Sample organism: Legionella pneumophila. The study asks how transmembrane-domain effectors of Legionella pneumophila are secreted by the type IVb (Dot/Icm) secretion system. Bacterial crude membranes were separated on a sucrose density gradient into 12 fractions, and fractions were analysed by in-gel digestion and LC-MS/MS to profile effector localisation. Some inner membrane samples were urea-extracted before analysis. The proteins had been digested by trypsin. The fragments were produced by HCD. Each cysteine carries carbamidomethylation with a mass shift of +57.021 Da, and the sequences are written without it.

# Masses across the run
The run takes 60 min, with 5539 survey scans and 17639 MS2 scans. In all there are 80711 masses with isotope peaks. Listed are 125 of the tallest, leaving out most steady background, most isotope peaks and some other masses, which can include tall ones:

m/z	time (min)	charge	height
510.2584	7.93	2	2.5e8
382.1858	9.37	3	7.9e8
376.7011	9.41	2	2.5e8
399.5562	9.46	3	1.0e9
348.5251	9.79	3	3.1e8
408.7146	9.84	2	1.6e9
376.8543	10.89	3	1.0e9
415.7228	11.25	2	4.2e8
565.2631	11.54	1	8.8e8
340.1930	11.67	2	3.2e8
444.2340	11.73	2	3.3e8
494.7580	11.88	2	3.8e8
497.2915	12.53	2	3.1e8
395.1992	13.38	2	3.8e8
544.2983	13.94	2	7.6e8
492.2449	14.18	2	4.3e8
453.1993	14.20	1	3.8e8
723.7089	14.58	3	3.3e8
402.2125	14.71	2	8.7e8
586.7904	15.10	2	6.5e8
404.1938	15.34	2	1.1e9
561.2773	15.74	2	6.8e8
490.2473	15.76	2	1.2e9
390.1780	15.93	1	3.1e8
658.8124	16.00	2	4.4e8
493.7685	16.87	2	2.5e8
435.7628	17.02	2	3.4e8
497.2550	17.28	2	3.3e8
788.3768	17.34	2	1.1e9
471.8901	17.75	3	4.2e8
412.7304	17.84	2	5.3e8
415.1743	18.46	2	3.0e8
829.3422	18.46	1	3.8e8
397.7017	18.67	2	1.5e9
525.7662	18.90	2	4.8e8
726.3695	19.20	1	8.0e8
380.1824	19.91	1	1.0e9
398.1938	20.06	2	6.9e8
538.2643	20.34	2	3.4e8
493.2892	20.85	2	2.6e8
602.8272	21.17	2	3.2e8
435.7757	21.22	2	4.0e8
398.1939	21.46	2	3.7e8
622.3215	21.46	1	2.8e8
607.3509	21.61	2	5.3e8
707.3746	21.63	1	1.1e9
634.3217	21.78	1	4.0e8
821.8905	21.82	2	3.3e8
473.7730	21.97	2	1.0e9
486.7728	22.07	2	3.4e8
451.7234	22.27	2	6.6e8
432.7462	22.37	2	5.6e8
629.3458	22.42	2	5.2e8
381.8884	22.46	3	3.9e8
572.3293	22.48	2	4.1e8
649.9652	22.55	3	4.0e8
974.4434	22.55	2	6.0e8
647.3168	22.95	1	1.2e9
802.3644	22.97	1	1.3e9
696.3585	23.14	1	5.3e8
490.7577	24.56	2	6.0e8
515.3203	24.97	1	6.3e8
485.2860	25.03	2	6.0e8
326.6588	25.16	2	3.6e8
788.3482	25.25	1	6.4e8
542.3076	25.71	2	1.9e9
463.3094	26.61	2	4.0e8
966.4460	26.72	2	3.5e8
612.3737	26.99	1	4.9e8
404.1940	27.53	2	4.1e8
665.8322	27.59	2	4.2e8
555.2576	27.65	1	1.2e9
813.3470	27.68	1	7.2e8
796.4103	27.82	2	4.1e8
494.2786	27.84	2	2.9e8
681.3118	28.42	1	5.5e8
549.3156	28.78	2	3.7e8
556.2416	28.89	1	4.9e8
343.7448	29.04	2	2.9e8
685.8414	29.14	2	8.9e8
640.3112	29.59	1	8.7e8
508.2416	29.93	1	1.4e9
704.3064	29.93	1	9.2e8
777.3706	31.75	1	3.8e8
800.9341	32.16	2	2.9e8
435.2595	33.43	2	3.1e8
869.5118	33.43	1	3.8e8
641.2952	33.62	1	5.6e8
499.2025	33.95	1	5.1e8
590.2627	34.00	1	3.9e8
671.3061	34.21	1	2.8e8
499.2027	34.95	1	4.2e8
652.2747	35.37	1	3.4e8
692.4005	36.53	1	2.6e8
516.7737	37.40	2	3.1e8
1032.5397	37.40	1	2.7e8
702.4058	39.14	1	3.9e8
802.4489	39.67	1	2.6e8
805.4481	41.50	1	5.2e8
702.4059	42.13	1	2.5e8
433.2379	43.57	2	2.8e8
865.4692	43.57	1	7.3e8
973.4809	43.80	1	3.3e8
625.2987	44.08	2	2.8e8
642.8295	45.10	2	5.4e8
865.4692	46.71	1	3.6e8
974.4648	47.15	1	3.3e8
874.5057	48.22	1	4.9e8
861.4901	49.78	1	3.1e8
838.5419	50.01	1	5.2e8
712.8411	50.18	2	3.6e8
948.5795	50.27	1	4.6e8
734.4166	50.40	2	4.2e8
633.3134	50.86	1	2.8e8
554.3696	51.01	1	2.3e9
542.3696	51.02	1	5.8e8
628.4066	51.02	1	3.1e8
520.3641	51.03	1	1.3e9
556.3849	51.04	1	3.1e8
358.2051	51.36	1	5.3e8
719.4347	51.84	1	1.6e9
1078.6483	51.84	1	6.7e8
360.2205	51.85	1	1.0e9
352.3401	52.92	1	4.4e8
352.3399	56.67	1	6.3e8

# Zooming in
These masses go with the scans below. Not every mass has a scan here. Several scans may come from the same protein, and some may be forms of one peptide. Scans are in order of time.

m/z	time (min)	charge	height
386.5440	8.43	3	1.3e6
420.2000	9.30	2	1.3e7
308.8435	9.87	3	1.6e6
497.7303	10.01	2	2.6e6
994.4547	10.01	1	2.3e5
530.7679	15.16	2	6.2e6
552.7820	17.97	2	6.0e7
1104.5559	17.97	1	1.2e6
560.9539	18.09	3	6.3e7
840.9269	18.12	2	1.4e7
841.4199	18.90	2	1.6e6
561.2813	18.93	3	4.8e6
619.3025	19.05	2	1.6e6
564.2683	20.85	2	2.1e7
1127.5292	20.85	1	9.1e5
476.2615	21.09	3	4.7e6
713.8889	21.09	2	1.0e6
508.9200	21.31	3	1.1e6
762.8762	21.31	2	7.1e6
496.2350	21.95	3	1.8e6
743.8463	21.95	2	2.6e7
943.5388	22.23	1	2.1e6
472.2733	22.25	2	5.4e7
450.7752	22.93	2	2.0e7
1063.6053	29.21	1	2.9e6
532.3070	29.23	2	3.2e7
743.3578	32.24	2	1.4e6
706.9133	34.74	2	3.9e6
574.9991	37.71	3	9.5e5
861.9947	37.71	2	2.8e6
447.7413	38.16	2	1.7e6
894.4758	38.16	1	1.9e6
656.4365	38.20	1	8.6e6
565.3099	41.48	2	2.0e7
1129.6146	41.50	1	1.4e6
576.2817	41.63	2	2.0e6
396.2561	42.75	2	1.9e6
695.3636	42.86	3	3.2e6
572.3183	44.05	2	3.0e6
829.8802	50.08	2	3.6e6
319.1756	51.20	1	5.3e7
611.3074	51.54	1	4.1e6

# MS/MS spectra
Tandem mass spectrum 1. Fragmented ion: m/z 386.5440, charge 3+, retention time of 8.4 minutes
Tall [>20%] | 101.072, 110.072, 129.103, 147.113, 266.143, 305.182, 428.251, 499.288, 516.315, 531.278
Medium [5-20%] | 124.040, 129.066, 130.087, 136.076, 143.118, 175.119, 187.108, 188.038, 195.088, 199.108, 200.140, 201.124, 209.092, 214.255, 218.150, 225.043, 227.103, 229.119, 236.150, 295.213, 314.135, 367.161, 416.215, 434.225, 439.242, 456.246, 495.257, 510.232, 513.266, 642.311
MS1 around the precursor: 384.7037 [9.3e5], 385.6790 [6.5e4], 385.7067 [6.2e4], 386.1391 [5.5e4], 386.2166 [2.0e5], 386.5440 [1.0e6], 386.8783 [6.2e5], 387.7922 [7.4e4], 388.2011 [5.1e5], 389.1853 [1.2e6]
Shortlist: {"AKLDAQPESAK": "secure"}
Identified fragments: 531.278 = y(5), 129.103 = y(1)-H2O, 305.182 = y(3), 147.113 = y(1), 266.143 = y(5)^2+, 428.251 = b(4), 101.072 = imm(Q), 499.288 = b(5), 200.140 = b(2), 434.225 = y(4), 130.087 = y(1)-NH3, 227.103 = int(PE), 416.215 = y(4)-H2O, 314.135 = int(PES), 642.311 = y(6)-NH3, 229.119 = int(LD), 199.108 = int(PE-CO), 218.150 = y(2), 513.266 = y(5)-H2O, 295.213 = b(3)-H2O, 209.092 = int(PE-H2O), 201.124 = y(2)-NH3

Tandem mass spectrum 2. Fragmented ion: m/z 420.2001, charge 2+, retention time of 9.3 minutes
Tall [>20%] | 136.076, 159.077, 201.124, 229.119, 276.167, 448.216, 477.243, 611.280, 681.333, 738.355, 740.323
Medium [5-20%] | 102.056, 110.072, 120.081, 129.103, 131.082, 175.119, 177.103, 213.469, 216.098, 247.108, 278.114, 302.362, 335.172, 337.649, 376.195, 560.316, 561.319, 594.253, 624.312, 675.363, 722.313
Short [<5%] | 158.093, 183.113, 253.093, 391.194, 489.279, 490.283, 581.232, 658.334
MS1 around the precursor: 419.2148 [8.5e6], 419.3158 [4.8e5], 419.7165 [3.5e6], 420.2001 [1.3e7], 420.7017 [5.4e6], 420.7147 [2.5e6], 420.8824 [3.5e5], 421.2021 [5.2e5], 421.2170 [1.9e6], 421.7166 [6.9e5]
Shortlist: {"VEYGDTR": "secure"}
Identified fragments: 276.167 = y(2), 611.280 = y(5), 201.124 = a(2), 136.076 = imm(Y), 229.119 = b(2), 740.323 = y(6), 448.216 = y(4), 216.098 = y(4)-NH3^2+, 175.119 = y(1), 102.056 = imm(E), 722.313 = y(6)-H2O, 594.253 = y(5)-NH3, 158.093 = y(1)-NH3, 391.194 = y(3)

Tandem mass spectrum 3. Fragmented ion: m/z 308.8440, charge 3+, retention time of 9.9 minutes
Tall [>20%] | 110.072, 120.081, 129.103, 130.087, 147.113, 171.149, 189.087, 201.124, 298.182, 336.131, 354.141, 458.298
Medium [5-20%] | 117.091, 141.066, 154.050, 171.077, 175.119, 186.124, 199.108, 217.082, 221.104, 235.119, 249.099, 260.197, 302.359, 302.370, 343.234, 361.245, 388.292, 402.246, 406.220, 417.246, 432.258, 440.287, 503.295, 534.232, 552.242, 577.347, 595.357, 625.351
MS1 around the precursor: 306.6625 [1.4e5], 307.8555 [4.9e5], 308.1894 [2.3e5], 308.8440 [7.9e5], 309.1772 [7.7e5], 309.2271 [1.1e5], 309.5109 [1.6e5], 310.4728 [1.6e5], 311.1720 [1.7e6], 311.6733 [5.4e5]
Shortlist: {"ISEHPTIK": "secure"}
Identified fragments: 110.072 = imm(H), 129.103 = y(1)-H2O, 147.113 = y(1), 458.298 = y(4), 130.087 = y(1)-NH3, 354.141 = int(SEH), 189.087 = int(SE-CO), 201.124 = b(2), 336.131 = int(SEH-H2O), 298.182 = y(5)^2+, 406.220 = y(7)^2+, 577.347 = y(5)-H2O, 260.197 = y(2), 595.357 = y(5), 217.082 = int(SE), 235.119 = int(HP), 440.287 = y(4)-H2O, 343.234 = y(3)-H2O, 361.245 = y(3), 199.108 = int(PT)

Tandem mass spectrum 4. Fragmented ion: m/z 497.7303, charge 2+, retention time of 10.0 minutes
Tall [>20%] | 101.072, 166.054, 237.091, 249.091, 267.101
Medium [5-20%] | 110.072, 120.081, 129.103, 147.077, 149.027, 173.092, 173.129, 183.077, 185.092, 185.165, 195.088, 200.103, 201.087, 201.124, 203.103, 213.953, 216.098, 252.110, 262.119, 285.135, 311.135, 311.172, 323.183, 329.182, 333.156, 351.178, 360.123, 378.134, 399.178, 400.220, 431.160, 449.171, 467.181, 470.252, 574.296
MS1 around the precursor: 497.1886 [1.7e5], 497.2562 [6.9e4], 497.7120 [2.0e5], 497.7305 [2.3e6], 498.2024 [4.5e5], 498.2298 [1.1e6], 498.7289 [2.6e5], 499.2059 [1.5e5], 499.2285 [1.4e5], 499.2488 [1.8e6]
Shortlist: {"LSQAQAETM[+15.9949]": "secure"}
Identified fragments: 166.054 = y(1), 267.101 = y(2), 101.072 = imm(Q), 249.091 = y(2)-H2O, 173.129 = a(2), 378.134 = y(3)-H2O, 200.103 = int(QA), 201.124 = b(2), 449.171 = y(4)-H2O, 400.220 = b(4), 216.098 = int(SQ), 203.103 = y(2)-CH4SO, 311.172 = b(3)-H2O, 201.087 = int(AE), 173.092 = int(AE-CO), 467.181 = y(4), 329.182 = b(3), 183.077 = int(AE-H2O)

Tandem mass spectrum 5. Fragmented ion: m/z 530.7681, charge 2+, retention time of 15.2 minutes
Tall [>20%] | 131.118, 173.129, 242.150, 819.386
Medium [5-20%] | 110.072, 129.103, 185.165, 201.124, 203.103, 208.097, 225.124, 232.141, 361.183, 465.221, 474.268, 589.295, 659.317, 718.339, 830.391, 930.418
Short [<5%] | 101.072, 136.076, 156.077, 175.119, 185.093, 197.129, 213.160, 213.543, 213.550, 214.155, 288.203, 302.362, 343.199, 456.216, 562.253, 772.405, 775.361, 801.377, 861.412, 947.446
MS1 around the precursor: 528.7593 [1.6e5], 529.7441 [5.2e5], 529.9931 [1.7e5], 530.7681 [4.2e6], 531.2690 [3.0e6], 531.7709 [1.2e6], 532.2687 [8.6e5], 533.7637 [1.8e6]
Shortlist: {"LQTEDLEGR": "secure"}
Identified fragments: 819.386 = y(7), 242.150 = b(2), 474.268 = y(4), 225.124 = b(2)-NH3, 589.295 = y(5), 232.141 = y(2), 718.339 = y(6), 930.418 = y(8)-NH3, 465.221 = y(8)-H2O^2+, 361.183 = y(3), 175.119 = y(1), 101.072 = imm(Q), 801.377 = y(7)-H2O, 343.199 = b(3), 947.446 = y(8), 214.155 = a(2)

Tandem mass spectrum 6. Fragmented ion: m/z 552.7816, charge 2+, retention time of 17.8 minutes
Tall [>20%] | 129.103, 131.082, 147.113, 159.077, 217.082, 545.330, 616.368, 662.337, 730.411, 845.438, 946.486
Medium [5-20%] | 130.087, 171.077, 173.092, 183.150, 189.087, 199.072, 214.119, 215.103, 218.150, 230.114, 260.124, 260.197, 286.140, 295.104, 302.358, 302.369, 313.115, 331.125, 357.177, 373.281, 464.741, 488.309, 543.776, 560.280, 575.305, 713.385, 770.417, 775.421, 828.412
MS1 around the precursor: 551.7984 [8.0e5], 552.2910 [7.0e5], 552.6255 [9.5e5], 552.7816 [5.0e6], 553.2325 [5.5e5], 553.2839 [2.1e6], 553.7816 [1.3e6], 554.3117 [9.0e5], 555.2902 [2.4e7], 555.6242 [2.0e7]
Shortlist: {"SATDNAGDLIK": "secure"}
Identified fragments: 131.082 = a(2), 159.077 = b(2), 730.411 = y(7), 946.486 = y(9), 147.113 = y(1), 845.438 = y(8), 545.330 = y(5), 616.368 = y(6), 129.103 = y(1)-H2O, 217.082 = int(TD), 130.087 = y(1)-NH3, 313.115 = int(TDN-H2O), 260.197 = y(2), 189.087 = int(TD-CO), 373.281 = y(3), 199.072 = int(TD-H2O), 260.124 = b(3), 713.385 = y(7)-NH3, 286.140 = int(GDL), 488.309 = y(4), 828.412 = y(8)-NH3, 331.125 = int(TDN), 173.092 = int(AT), 543.776 = precursor-H2O^2+, 357.177 = int(AGDL), 464.741 = y(9)-H2O^2+

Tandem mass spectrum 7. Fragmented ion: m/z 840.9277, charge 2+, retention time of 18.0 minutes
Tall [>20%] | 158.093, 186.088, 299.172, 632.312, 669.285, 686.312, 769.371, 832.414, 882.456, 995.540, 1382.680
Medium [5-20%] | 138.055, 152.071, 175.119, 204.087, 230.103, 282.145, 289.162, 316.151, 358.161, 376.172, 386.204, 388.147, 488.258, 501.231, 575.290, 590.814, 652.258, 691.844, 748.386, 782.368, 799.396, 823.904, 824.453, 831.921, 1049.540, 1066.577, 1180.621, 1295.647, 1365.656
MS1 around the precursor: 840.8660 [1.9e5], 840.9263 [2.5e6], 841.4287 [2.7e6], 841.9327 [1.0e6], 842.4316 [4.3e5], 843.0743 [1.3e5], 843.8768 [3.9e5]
Shortlist: {"NAISDNAIIHGSAQNR": "secure"}
Identified fragments: 769.371 = y(7), 882.456 = y(8), 632.312 = y(6), 186.088 = b(2), 1382.680 = y(13), 299.172 = b(3), 995.540 = y(9), 832.414 = precursor-NH3^2+, 158.093 = a(2), 686.312 = b(7), 669.285 = b(7)-NH3, 1180.621 = y(11), 1066.577 = y(10), 748.386 = y(14)^2+, 691.844 = y(13)^2+, 501.231 = b(5), 590.814 = y(11)^2+, 1049.540 = b(10), 388.147 = int(SDNA), 1295.647 = y(12), 575.290 = y(5), 799.396 = b(8), 782.368 = b(8)-NH3, 175.119 = y(1), 488.258 = y(4), 831.921 = precursor-H2O^2+, 316.151 = int(ISD), 282.145 = b(3)-NH3, 1365.656 = y(13)-NH3, 386.204 = b(4), 289.162 = y(2)

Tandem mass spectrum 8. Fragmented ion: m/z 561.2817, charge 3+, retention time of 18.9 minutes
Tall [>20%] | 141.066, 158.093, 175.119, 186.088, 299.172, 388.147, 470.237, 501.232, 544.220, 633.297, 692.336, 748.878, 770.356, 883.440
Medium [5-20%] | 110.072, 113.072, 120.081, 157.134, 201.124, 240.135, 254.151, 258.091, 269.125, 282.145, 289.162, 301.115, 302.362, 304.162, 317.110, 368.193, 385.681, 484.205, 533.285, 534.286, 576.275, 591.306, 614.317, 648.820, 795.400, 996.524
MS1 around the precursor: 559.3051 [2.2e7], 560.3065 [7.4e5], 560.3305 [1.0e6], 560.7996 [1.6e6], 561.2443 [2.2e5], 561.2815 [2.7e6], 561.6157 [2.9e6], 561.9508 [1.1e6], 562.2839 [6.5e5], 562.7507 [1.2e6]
Compared with scan 7, the neutral mass is about 0.98 Da heavier. Shared peaks include scan 7's b(2), b(3), b(5), y(1) and y(2). Shifted by that mass: that scan's y(5) to 576.275, y(6) to 633.297, y(7) to 770.356, y(8) to 883.440, y(9) to 996.524.
Shortlist: {"NAISDNAIIHGSAQ[+0.9840]NR": "probable", "NAISDNAIIHGSAQN[+0.9840]R": "outside chance"}
Too few site-determining ions to place the modification firmly.
Identified fragments for the leading candidate: 158.093 = a(2), 186.088 = b(2), 770.356 = y(7), 633.297 = y(6), 883.440 = y(8), 175.119 = y(1), 299.172 = b(3), 388.147 = int(SDNA), 692.336 = y(13)^2+, 501.232 = b(5), 748.878 = y(14)^2+, 368.193 = b(4)-H2O, 996.524 = y(9), 289.162 = y(2), 385.681 = y(7)^2+, 591.306 = y(11)^2+, 648.820 = y(12)^2+, 317.110 = int(SDN), 282.145 = b(3)-NH3, 484.205 = b(5)-NH3, 110.072 = imm(H), 534.286 = y(10)^2+, 576.275 = y(5), 201.124 = int(IS), 301.115 = int(DNA)

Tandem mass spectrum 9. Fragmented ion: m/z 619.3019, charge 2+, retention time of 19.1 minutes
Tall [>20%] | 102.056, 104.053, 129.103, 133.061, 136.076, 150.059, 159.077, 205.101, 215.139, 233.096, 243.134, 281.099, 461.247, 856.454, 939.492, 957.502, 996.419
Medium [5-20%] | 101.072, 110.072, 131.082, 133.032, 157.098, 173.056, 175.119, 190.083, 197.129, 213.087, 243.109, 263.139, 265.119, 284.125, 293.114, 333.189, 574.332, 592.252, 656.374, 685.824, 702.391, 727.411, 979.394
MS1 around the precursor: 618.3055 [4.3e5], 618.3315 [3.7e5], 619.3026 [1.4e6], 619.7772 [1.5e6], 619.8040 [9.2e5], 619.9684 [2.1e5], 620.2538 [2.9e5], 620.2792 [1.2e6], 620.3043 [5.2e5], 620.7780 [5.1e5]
Shortlist: {"KLSQAQAETMM": "secure"}
Identified fragments: 104.053 = imm(M), 150.059 = y(1), 957.502 = b(9), 939.492 = b(9)-H2O, 281.099 = y(2), 102.056 = imm(E), 856.454 = b(8), 996.419 = y(9), 233.096 = int(TM), 205.101 = int(TM-CO), 656.374 = b(6), 727.411 = b(7), 101.072 = imm(Q), 979.394 = y(9)-NH3

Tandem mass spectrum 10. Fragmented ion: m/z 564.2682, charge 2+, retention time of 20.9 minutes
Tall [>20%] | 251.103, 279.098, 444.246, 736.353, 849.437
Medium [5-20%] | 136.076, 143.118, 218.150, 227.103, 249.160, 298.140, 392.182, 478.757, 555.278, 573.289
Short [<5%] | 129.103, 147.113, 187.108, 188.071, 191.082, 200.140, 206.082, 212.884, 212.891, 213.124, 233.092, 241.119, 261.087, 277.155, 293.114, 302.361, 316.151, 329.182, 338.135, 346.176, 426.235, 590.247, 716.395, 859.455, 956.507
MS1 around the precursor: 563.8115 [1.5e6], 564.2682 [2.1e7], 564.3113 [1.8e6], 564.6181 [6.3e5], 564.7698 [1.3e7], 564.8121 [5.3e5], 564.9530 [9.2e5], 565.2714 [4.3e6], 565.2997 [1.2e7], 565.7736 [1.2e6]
Shortlist: {"DYIYEPEAK": "secure"}
Identified fragments: 251.103 = a(2), 444.246 = y(4), 736.353 = y(6), 279.098 = b(2), 849.437 = y(7), 218.150 = y(2), 136.076 = imm(Y), 555.278 = y(5)-H2O, 573.289 = y(5), 298.140 = int(PEA), 249.160 = int(YI-CO), 227.103 = int(EP), 392.182 = b(3), 277.155 = int(YI), 129.103 = y(1)-H2O, 293.114 = int(YE), 426.235 = y(4)-H2O, 147.113 = y(1), 200.140 = y(2)-H2O, 329.182 = y(3)-H2O, 261.087 = b(2)-H2O

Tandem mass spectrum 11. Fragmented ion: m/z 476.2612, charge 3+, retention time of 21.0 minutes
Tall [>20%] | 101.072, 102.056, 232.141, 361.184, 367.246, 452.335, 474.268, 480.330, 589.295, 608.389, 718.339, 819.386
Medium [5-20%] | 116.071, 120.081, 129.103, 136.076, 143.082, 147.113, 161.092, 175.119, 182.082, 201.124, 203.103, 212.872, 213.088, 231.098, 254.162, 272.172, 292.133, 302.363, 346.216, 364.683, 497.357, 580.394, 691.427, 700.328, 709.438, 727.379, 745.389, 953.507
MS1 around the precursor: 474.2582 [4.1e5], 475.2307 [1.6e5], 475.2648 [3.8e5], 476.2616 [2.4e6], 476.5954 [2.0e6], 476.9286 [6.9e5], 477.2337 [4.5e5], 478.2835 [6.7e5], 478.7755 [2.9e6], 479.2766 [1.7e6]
Relative to scan 5, the neutral mass is about 366.24 Da heavier. Shared peaks include that scan's y(1), y(2), y(3), y(4), y(5), y(6) and y(7). Moved by the same mass: scan 5's b(2) to 608.389 (b(5) here), b(3) to 709.438 (b(6) here).
Shortlist: {"RPLLQTEDLEGR": "secure"}
Identified fragments: 589.295 = y(5), 480.330 = b(4), 367.246 = b(3), 361.184 = y(3), 232.141 = y(2), 608.389 = b(5), 474.268 = y(4), 819.386 = y(7), 718.339 = y(6), 101.072 = imm(Q), 102.056 = imm(E), 452.335 = a(4), 254.162 = b(2), 691.427 = b(6)-H2O, 953.507 = b(8), 709.438 = b(6), 175.119 = y(1), 580.394 = a(5), 700.328 = y(6)-H2O, 346.216 = b(6)-H2O^2+, 203.103 = int(TE-CO), 231.098 = int(TE), 213.088 = int(TE-H2O)

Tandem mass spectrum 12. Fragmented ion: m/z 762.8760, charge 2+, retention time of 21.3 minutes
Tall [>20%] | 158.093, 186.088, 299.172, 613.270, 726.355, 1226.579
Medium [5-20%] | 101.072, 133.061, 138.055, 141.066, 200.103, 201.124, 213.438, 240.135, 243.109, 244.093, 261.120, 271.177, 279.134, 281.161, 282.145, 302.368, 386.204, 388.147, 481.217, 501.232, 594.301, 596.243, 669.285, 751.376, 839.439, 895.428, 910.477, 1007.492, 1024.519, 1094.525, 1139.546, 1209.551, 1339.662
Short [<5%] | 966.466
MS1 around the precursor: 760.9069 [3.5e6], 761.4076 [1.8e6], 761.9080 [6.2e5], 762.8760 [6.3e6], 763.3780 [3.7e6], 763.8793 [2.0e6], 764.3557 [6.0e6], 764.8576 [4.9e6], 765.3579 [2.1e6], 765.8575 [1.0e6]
Relative to scan 7, the neutral mass is about 156.10 Da lighter. Shared peaks include that scan's b(2), b(3), b(4) and b(5). Moved by the same mass: that scan's y(2) to 133.061 (y(1) here), y(7) to 613.270 (y(6) here), y(8) to 726.355 (y(7) here), y(9) to 839.439 (y(8) here), y(10) to 910.477 (y(9) here).
Shortlist: {"NAISDNAIIHGSAQN": "secure"}
Identified fragments: 186.088 = b(2), 299.172 = b(3), 1226.579 = y(12), 158.093 = a(2), 613.270 = y(6), 726.355 = y(7), 1209.551 = y(12)-NH3, 839.439 = y(8), 282.145 = b(3)-NH3, 1024.519 = y(10), 133.061 = y(1), 243.109 = y(2)-H2O, 1139.546 = y(11), 910.477 = y(9), 244.093 = y(2)-NH3, 1339.662 = y(13), 200.103 = int(AQ), 261.120 = y(2), 501.232 = b(5), 388.147 = int(SDNA), 271.177 = a(3), 201.124 = int(IS), 281.161 = b(3)-H2O, 596.243 = y(6)-NH3, 386.204 = b(4), 669.285 = b(7)-NH3, 101.072 = imm(Q), 1007.492 = y(10)-NH3

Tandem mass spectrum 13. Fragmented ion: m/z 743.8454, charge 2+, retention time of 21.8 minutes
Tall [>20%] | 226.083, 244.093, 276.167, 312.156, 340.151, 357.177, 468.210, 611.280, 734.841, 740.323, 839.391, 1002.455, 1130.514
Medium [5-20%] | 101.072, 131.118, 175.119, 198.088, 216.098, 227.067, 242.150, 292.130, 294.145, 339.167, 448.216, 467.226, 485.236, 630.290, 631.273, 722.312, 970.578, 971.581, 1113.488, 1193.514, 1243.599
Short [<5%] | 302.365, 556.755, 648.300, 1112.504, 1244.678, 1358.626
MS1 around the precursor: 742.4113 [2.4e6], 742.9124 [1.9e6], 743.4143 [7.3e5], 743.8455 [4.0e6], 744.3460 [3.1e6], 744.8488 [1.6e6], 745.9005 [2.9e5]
Against scan 2, this peptide measures about 647.29 Da heavier. Recurring here: scan 2's y(1), y(2), y(4), y(5) and y(6).
Shortlist: {"QDIQYVEYGDTR": "secure"}
Identified fragments: 276.167 = y(2), 1002.455 = y(8), 839.391 = y(7), 740.323 = y(6), 244.093 = b(2), 1130.514 = y(9), 357.177 = b(3), 611.280 = y(5), 468.210 = b(4)-NH3, 734.841 = precursor-H2O^2+, 340.151 = b(3)-NH3, 226.083 = b(2)-H2O, 242.150 = int(IQ), 1243.599 = y(10), 101.072 = a(1), 448.216 = y(4), 631.273 = b(5)-NH3, 1113.488 = y(9)-NH3, 467.226 = b(4)-H2O, 339.167 = b(3)-H2O, 227.067 = b(2)-NH3, 1193.514 = b(10)-H2O, 485.236 = b(4), 216.098 = a(2), 175.119 = y(1), 630.290 = b(5)-H2O, 722.312 = y(6)-H2O, 292.130 = int(QY), 556.755 = y(9)-H2O^2+, 1112.504 = y(9)-H2O, 1358.626 = y(11), 648.300 = b(5)

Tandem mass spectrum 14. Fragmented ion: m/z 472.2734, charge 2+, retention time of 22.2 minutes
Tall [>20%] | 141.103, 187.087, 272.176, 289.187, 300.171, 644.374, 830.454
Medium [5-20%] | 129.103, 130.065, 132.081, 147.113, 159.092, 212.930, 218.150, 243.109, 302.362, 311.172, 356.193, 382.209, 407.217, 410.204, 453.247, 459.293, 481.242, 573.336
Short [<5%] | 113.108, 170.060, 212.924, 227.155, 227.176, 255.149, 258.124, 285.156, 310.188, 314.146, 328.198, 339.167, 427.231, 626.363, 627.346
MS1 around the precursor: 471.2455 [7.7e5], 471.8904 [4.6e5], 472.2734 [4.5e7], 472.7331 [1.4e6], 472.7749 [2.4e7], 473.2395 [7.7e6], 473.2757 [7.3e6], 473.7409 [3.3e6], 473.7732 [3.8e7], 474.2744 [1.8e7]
Shortlist: {"LWANGIAAK": "secure"}
Identified fragments: 644.374 = y(7), 272.176 = a(2), 830.454 = y(8), 289.187 = y(3), 300.171 = b(2), 159.092 = imm(W), 573.336 = y(6), 218.150 = y(2), 459.293 = y(5), 243.109 = int(ANG), 356.193 = int(ANGI), 407.217 = y(8)-NH3^2+, 147.113 = y(1), 129.103 = y(1)-H2O, 627.346 = y(7)-NH3, 285.156 = int(NGI), 258.124 = int(WA)

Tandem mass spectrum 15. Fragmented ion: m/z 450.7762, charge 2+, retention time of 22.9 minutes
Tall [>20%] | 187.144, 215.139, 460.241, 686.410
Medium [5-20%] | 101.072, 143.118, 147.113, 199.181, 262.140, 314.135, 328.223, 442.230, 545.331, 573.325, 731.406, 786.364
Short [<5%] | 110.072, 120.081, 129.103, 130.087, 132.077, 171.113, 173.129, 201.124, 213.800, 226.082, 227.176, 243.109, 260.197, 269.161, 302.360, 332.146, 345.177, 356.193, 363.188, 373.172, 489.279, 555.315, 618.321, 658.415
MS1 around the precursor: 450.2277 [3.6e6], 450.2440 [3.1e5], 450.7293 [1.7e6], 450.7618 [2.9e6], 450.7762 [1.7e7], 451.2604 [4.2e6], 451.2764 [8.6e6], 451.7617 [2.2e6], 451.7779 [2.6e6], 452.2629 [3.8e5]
Shortlist: {"TLIIPTDK": "secure"}
Identified fragments: 187.144 = a(2), 460.241 = y(4), 215.139 = b(2), 686.410 = y(6), 573.325 = y(5), 442.230 = y(4)-H2O, 199.181 = int(LI-CO), 262.140 = y(2), 314.135 = int(PTD), 328.223 = b(3), 147.113 = y(1), 227.176 = int(LI), 129.103 = y(1)-H2O, 363.188 = y(3), 130.087 = y(1)-NH3, 555.315 = y(5)-H2O, 345.177 = y(3)-H2O

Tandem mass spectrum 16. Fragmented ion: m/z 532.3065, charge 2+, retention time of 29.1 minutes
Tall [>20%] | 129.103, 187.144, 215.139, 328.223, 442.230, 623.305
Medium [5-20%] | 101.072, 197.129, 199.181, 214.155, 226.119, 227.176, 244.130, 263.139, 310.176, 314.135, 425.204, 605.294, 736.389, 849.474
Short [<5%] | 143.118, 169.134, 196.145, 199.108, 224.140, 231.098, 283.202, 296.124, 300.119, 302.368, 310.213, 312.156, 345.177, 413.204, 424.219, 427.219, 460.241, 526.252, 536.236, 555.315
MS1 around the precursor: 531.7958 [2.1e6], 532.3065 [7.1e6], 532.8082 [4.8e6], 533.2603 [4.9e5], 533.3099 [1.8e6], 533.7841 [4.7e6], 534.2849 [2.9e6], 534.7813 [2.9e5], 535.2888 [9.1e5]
Relative to scan 15, the neutral mass is about 163.06 Da heavier. Shared peaks include that scan's b(2) and b(3). Shifted by that mass: that scan's y(1) to 310.176 (y(2) here), y(2) to 425.204 (y(3) here), y(3) to 526.252 (y(4) here), y(4) to 623.305 (y(5) here), y(5) to 736.389 (y(6) here).
Shortlist: {"TLIIPTDKY": "secure"}
Identified fragments: 187.144 = a(2), 623.305 = y(5), 215.139 = b(2), 328.223 = b(3), 442.230 = int(PTDK), 736.389 = y(6), 199.181 = int(LI-CO), 314.135 = int(PTD), 849.474 = y(7), 310.176 = y(2), 244.130 = int(DK), 425.204 = y(3), 605.294 = y(5)-H2O, 227.176 = int(LI), 197.129 = b(2)-H2O, 312.156 = y(5)^2+, 526.252 = y(4), 199.108 = int(PT), 310.213 = b(3)-H2O, 296.124 = int(PTD-H2O), 345.177 = int(TDK), 427.219 = int(IPTD)

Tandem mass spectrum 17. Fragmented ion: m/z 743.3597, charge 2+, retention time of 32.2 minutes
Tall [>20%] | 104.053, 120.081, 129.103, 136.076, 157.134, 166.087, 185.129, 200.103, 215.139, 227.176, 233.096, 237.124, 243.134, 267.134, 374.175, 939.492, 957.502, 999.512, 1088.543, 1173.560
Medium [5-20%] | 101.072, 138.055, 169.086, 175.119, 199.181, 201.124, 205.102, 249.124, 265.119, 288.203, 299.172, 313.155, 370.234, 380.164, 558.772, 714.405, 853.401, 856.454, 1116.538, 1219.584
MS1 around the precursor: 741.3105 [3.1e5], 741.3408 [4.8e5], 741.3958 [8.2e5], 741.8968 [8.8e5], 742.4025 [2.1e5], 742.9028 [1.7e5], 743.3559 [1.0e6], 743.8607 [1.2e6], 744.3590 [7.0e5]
Shortlist: {"KLSQAQAETMMTF": "probable"}
Identified fragments: 267.134 = y(2), 120.081 = imm(F), 104.053 = imm(M), 166.087 = y(1), 1088.543 = b(10), 233.096 = int(TM), 957.502 = b(9), 200.103 = int(QA), 939.492 = b(9)-H2O, 380.164 = y(3)-H2O, 1219.584 = b(11), 101.072 = imm(Q), 201.124 = int(LS), 249.124 = y(2)-H2O, 205.102 = int(TM-CO), 856.454 = b(8)

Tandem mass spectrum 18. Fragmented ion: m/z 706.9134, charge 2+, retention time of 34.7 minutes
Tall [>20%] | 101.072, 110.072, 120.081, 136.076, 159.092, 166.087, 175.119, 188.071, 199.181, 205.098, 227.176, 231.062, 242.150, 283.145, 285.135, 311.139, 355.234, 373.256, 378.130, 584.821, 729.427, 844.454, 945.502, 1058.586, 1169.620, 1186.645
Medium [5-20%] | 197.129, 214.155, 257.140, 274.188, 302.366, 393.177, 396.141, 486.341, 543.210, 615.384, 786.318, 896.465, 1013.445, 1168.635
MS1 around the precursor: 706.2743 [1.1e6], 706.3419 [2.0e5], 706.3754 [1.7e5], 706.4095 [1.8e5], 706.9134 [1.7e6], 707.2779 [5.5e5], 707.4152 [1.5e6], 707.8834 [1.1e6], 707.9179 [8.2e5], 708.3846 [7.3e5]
Shortlist: {"LIQLTDNEIVVR": "secure"}
Identified fragments: 199.181 = a(2), 945.502 = y(8), 1058.586 = y(9), 227.176 = b(2), 355.234 = b(3), 101.072 = imm(Q), 584.821 = y(10)-H2O^2+, 844.454 = y(7), 1186.645 = y(10), 729.427 = y(6), 242.150 = int(IQ), 373.256 = y(3), 175.119 = y(1), 1169.620 = y(10)-NH3, 214.155 = int(IQ-CO), 486.341 = y(4), 274.188 = y(2), 615.384 = y(5), 1168.635 = y(10)-H2O

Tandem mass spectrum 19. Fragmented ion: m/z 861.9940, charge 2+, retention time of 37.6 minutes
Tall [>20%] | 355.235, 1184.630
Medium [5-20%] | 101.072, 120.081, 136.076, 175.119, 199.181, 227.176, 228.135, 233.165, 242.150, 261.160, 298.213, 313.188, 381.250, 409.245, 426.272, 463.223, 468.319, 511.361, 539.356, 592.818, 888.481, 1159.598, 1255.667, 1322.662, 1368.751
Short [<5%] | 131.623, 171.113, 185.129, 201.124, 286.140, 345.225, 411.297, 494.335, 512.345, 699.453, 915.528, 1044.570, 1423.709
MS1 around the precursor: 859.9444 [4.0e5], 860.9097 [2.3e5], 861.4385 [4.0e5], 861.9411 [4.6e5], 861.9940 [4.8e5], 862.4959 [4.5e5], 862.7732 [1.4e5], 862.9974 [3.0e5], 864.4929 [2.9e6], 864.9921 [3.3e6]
Shortlist: {"LLQLAPAQSEEALAIR": "probable"}
Identified fragments: 1184.630 = y(11), 355.235 = b(3), 1255.667 = y(12), 426.272 = int(LQLA), 242.150 = int(LQ), 101.072 = imm(Q), 298.213 = int(LAI), 1368.751 = y(13), 313.188 = int(QLA), 539.356 = b(5), 227.176 = b(2), 468.319 = b(4), 199.181 = a(2), 592.818 = y(11)^2+, 511.361 = a(5), 175.119 = y(1), 888.481 = y(8), 185.129 = int(LA)

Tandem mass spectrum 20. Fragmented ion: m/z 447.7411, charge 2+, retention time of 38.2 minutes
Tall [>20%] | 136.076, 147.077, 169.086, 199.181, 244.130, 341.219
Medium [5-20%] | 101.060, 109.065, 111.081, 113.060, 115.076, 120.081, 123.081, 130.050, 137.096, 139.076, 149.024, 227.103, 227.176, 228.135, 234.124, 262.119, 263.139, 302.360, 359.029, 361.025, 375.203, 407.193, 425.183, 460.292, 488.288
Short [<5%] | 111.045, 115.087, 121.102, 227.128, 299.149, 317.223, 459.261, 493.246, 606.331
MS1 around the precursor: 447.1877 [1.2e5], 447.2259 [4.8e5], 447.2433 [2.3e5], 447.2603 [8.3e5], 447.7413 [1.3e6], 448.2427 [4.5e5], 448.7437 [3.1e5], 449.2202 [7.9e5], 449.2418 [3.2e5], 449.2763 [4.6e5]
Shortlist: {"LLNFYPQ": "probable"}
Identified fragments: 244.130 = y(2), 147.077 = y(1), 199.181 = a(2), 136.076 = imm(Y), 341.219 = b(3), 227.103 = y(2)-NH3, 425.183 = int(NFY), 227.176 = b(2), 130.050 = y(1)-NH3, 262.119 = int(NF), 234.124 = int(NF-CO), 120.081 = imm(F), 228.135 = int(LN), 375.203 = int(LNF), 460.292 = a(4), 488.288 = b(4), 407.193 = y(3)

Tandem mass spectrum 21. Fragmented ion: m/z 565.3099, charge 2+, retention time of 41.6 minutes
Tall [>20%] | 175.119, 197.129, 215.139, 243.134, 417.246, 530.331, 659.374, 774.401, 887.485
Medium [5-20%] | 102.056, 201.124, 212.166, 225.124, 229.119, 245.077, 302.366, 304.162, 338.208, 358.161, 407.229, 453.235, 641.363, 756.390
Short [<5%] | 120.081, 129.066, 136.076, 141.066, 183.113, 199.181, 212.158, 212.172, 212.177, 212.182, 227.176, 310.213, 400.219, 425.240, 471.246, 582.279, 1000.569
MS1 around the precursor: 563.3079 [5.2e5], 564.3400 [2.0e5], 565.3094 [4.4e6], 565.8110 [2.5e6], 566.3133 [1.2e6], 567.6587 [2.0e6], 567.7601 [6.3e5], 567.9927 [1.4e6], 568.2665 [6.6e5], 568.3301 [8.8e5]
Shortlist: {"ELLDEILER": "secure"}
Identified fragments: 774.401 = y(6), 215.139 = a(2), 887.485 = y(7), 659.374 = y(5), 417.246 = y(3), 243.134 = b(2), 530.331 = y(4), 175.119 = y(1), 229.119 = int(LD), 304.162 = y(2), 245.077 = int(DE), 358.161 = int(LDE), 225.124 = b(2)-H2O, 338.208 = b(3)-H2O, 453.235 = b(4)-H2O, 641.363 = y(5)-H2O, 756.390 = y(6)-H2O, 102.056 = a(1), 201.124 = int(LD-CO), 582.279 = b(5)-H2O, 400.219 = y(3)-NH3, 199.181 = int(LL-CO), 471.246 = b(4), 227.176 = int(LL), 1000.569 = y(8)

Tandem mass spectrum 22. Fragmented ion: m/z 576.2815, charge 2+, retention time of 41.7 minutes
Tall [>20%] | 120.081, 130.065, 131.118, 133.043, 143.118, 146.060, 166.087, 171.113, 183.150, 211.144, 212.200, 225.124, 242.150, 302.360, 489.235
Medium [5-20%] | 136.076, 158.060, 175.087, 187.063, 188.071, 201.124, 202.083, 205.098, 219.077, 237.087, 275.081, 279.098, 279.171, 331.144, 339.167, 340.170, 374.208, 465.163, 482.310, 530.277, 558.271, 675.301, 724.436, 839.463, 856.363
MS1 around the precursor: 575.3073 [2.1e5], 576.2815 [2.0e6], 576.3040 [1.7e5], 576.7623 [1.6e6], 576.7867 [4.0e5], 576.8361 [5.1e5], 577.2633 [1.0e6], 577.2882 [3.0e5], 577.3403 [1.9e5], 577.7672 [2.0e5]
Shortlist: {"GLCGGLNSNLF": "secure"}
Identified fragments: 120.081 = imm(F), 166.087 = y(1), 133.043 = imm(C(cam)), 143.118 = a(2), 171.113 = b(2), 279.171 = y(2), 331.144 = b(3), 558.271 = b(6), 530.277 = a(6), 856.363 = b(9)-NH3, 275.081 = int(CGG)

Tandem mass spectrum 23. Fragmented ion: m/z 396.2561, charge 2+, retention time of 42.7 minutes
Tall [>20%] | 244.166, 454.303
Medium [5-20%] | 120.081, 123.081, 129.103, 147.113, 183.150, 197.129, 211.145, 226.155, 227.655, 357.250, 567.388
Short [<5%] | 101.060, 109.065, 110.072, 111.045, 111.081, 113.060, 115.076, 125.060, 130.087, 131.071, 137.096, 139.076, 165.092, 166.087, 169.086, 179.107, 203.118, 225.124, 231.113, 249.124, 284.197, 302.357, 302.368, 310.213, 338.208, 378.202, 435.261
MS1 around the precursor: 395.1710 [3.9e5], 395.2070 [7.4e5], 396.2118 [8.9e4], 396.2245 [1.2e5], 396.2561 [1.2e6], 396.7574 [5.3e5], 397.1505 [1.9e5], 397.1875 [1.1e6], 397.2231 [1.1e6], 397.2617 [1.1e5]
Shortlist: {"[-17.0265]-QLLPLPK": "secure"}
Identified fragments: 244.166 = y(2), 454.303 = y(4), 357.250 = y(3), 226.155 = y(2)-H2O, 183.150 = int(LP-CO), 197.129 = a(2), 227.655 = y(4)^2+, 147.113 = y(1), 129.103 = y(1)-H2O, 211.145 = int(LP), 567.388 = y(5), 225.124 = b(2), 130.087 = y(1)-NH3, 338.208 = b(3), 435.261 = b(4), 284.197 = y(5)^2+, 310.213 = a(3)

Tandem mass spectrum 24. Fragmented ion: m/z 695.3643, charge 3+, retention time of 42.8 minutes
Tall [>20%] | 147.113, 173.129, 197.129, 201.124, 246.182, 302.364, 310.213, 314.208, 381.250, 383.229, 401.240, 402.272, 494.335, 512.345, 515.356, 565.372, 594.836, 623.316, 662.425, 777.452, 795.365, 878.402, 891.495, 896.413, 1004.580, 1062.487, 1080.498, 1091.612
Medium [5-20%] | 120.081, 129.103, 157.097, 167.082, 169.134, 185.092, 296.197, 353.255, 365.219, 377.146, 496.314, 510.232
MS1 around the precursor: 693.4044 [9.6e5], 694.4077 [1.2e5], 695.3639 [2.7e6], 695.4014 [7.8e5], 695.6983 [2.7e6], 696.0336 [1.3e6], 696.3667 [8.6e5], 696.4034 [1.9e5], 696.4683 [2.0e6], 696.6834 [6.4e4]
Shortlist: {"GSIDHLGDTPSINDFIGVVK": "secure"}
Identified fragments: 891.495 = y(8), 896.413 = b(9), 201.124 = int(SI), 1062.487 = b(11)-H2O, 402.272 = y(4), 777.452 = y(7), 878.402 = b(9)-H2O, 795.365 = b(8), 662.425 = y(6), 246.182 = y(2), 515.356 = y(5), 623.316 = b(6), 1080.498 = b(11), 1004.580 = y(9), 147.113 = y(1), 1091.612 = y(10), 173.129 = y(3)^2+, 594.836 = y(11)^2+, 185.092 = int(PS), 120.081 = imm(F), 510.232 = b(5), 167.082 = int(PS-H2O), 129.103 = y(1)-H2O, 377.146 = int(NDF), 157.097 = int(GV)

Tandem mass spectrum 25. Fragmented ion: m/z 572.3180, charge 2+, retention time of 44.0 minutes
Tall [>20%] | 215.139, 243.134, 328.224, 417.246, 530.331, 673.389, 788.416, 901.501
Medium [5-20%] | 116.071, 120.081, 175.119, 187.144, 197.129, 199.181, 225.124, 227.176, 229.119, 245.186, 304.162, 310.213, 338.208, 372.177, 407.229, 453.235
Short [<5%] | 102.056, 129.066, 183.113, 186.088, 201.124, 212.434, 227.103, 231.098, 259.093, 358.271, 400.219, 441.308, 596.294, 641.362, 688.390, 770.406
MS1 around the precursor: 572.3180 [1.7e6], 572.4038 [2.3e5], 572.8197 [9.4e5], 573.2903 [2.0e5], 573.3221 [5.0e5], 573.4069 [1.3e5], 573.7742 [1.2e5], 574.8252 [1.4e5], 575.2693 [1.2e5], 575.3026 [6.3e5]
Compared with scan 21, the neutral mass is about 14.02 Da heavier. The peaks in common include scan 21's b(2), y(1), y(2), y(3) and y(4). Shifted by that mass: scan 21's y(5) to 673.389, y(6) to 788.416, y(7) to 901.501.
Shortlist: {"ELLDE[+14.0157]ILER": "probable"}
Identified fragments: 215.139 = a(2), 788.416 = y(6), 901.501 = y(7), 673.389 = y(5), 417.246 = y(3), 328.224 = a(3), 530.331 = y(4), 243.134 = b(2), 227.176 = int(LL), 175.119 = y(1), 229.119 = int(LD), 453.235 = b(4)-H2O, 199.181 = int(LL-CO), 304.162 = y(2), 225.124 = b(2)-H2O, 372.177 = int(LDE[+14.0157]), 338.208 = b(3)-H2O, 201.124 = int(LD-CO), 259.093 = int(DE[+14.0157]), 102.056 = a(1), 596.294 = b(5)-H2O, 400.219 = y(3)-NH3, 231.098 = int(DE[+14.0157]-CO), 770.406 = y(6)-H2O

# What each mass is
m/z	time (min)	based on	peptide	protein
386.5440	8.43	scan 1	AKLDAQPESAK	ccmH
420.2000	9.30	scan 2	VEYGDTR	OmpA family protein (A0AAN5T580)
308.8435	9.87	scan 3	ISEHPTIK	TerC family protein (A0AAN5PG63)
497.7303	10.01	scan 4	LSQAQAETM[+15.9949]	OmpA family protein (A0AAN5T580)
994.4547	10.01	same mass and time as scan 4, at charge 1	LSQAQAETM[+15.9949]	OmpA family protein (A0AAN5T580)
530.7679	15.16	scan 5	LQTEDLEGR	aroK
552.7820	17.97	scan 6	SATDNAGDLIK	atpG
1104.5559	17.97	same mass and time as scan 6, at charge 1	SATDNAGDLIK	atpG
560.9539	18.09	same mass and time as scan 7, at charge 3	NAISDNAIIHGSAQNR	OmpA family protein (A0AAN5T580)
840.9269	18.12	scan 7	NAISDNAIIHGSAQNR	OmpA family protein (A0AAN5T580)
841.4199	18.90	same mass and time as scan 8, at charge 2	NAISDNAIIHGSAQ[+0.9840]NR (site uncertain)	OmpA family protein (A0AAN5T580)
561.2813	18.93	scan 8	NAISDNAIIHGSAQ[+0.9840]NR (site uncertain)	OmpA family protein (A0AAN5T580)
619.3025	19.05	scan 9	KLSQAQAETMM	OmpA family protein (A0AAN5T580)
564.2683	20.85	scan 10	DYIYEPEAK	atpG
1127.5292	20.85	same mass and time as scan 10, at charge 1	DYIYEPEAK	atpG
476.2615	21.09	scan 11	RPLLQTEDLEGR	aroK
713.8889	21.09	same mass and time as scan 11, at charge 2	RPLLQTEDLEGR	aroK
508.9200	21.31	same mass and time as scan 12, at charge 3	NAISDNAIIHGSAQN	OmpA family protein (A0AAN5T580)
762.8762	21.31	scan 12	NAISDNAIIHGSAQN	OmpA family protein (A0AAN5T580)
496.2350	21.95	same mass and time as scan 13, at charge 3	QDIQYVEYGDTR	OmpA family protein (A0AAN5T580)
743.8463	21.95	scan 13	QDIQYVEYGDTR	OmpA family protein (A0AAN5T580)
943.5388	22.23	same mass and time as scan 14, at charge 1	LWANGIAAK	OmpA family protein (A0AAN5T580)
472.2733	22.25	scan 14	LWANGIAAK	OmpA family protein (A0AAN5T580)
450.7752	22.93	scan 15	TLIIPTDK	OmpA family protein (A0AAN5T580)
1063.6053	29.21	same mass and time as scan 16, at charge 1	TLIIPTDKY	OmpA family protein (A0AAN5T580)
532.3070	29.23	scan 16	TLIIPTDKY	OmpA family protein (A0AAN5T580)
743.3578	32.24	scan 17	KLSQAQAETMMTF	OmpA family protein (A0AAN5T580)
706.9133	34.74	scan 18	LIQLTDNEIVVR	DUF4442 domain-containing protein (A0AAN5TAH2)
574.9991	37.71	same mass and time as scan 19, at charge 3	LLQLAPAQSEEALAIR	ccmH
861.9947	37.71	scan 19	LLQLAPAQSEEALAIR	ccmH
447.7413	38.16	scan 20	LLNFYPQ	OmpA family protein (A0AAN5T580)
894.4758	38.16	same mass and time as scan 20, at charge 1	LLNFYPQ	OmpA family protein (A0AAN5T580)
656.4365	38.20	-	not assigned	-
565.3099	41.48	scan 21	ELLDEILER	atpG
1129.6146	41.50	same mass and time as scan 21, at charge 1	ELLDEILER	atpG
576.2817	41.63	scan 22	GLCGGLNSNLF	atpG
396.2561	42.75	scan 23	[-17.0265]-QLLPLPK	atpG
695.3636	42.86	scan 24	GSIDHLGDTPSINDFIGVVK	atpG
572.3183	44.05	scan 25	ELLDE[+14.0157]ILER	atpG
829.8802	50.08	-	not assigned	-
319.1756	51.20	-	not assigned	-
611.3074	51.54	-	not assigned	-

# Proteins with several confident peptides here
- Scans 1 and 19: 2 peptides of Cytochrome c-type biogenesis protein (ccmH, Q8RPN6). These scans cover residues 220-230 and 326-341 of its 360 residues.
- Scans 2, 4, 7, 8, 9, 12, 13, 14, 15, 16, 17 and 20: 11 peptides of OmpA family protein (JBJ86_09025, A0AAN5T580). These scans cover residues 112-132, 154-160, 180-201 and 212-227 of its 249 residues.
- Scans 5 and 11: 2 peptides of Shikimate kinase (aroK, Q5ZX01). These scans cover residues 122-133 of its 175 residues.
- Scans 6, 10, 21, 22, 23, 24 and 25: 6 peptides of ATP synthase gamma chain (atpG, Q5ZRA0). These scans cover residues 86-96, 135-154, 187-193, 206-223 and 250-260 of its 288 residues.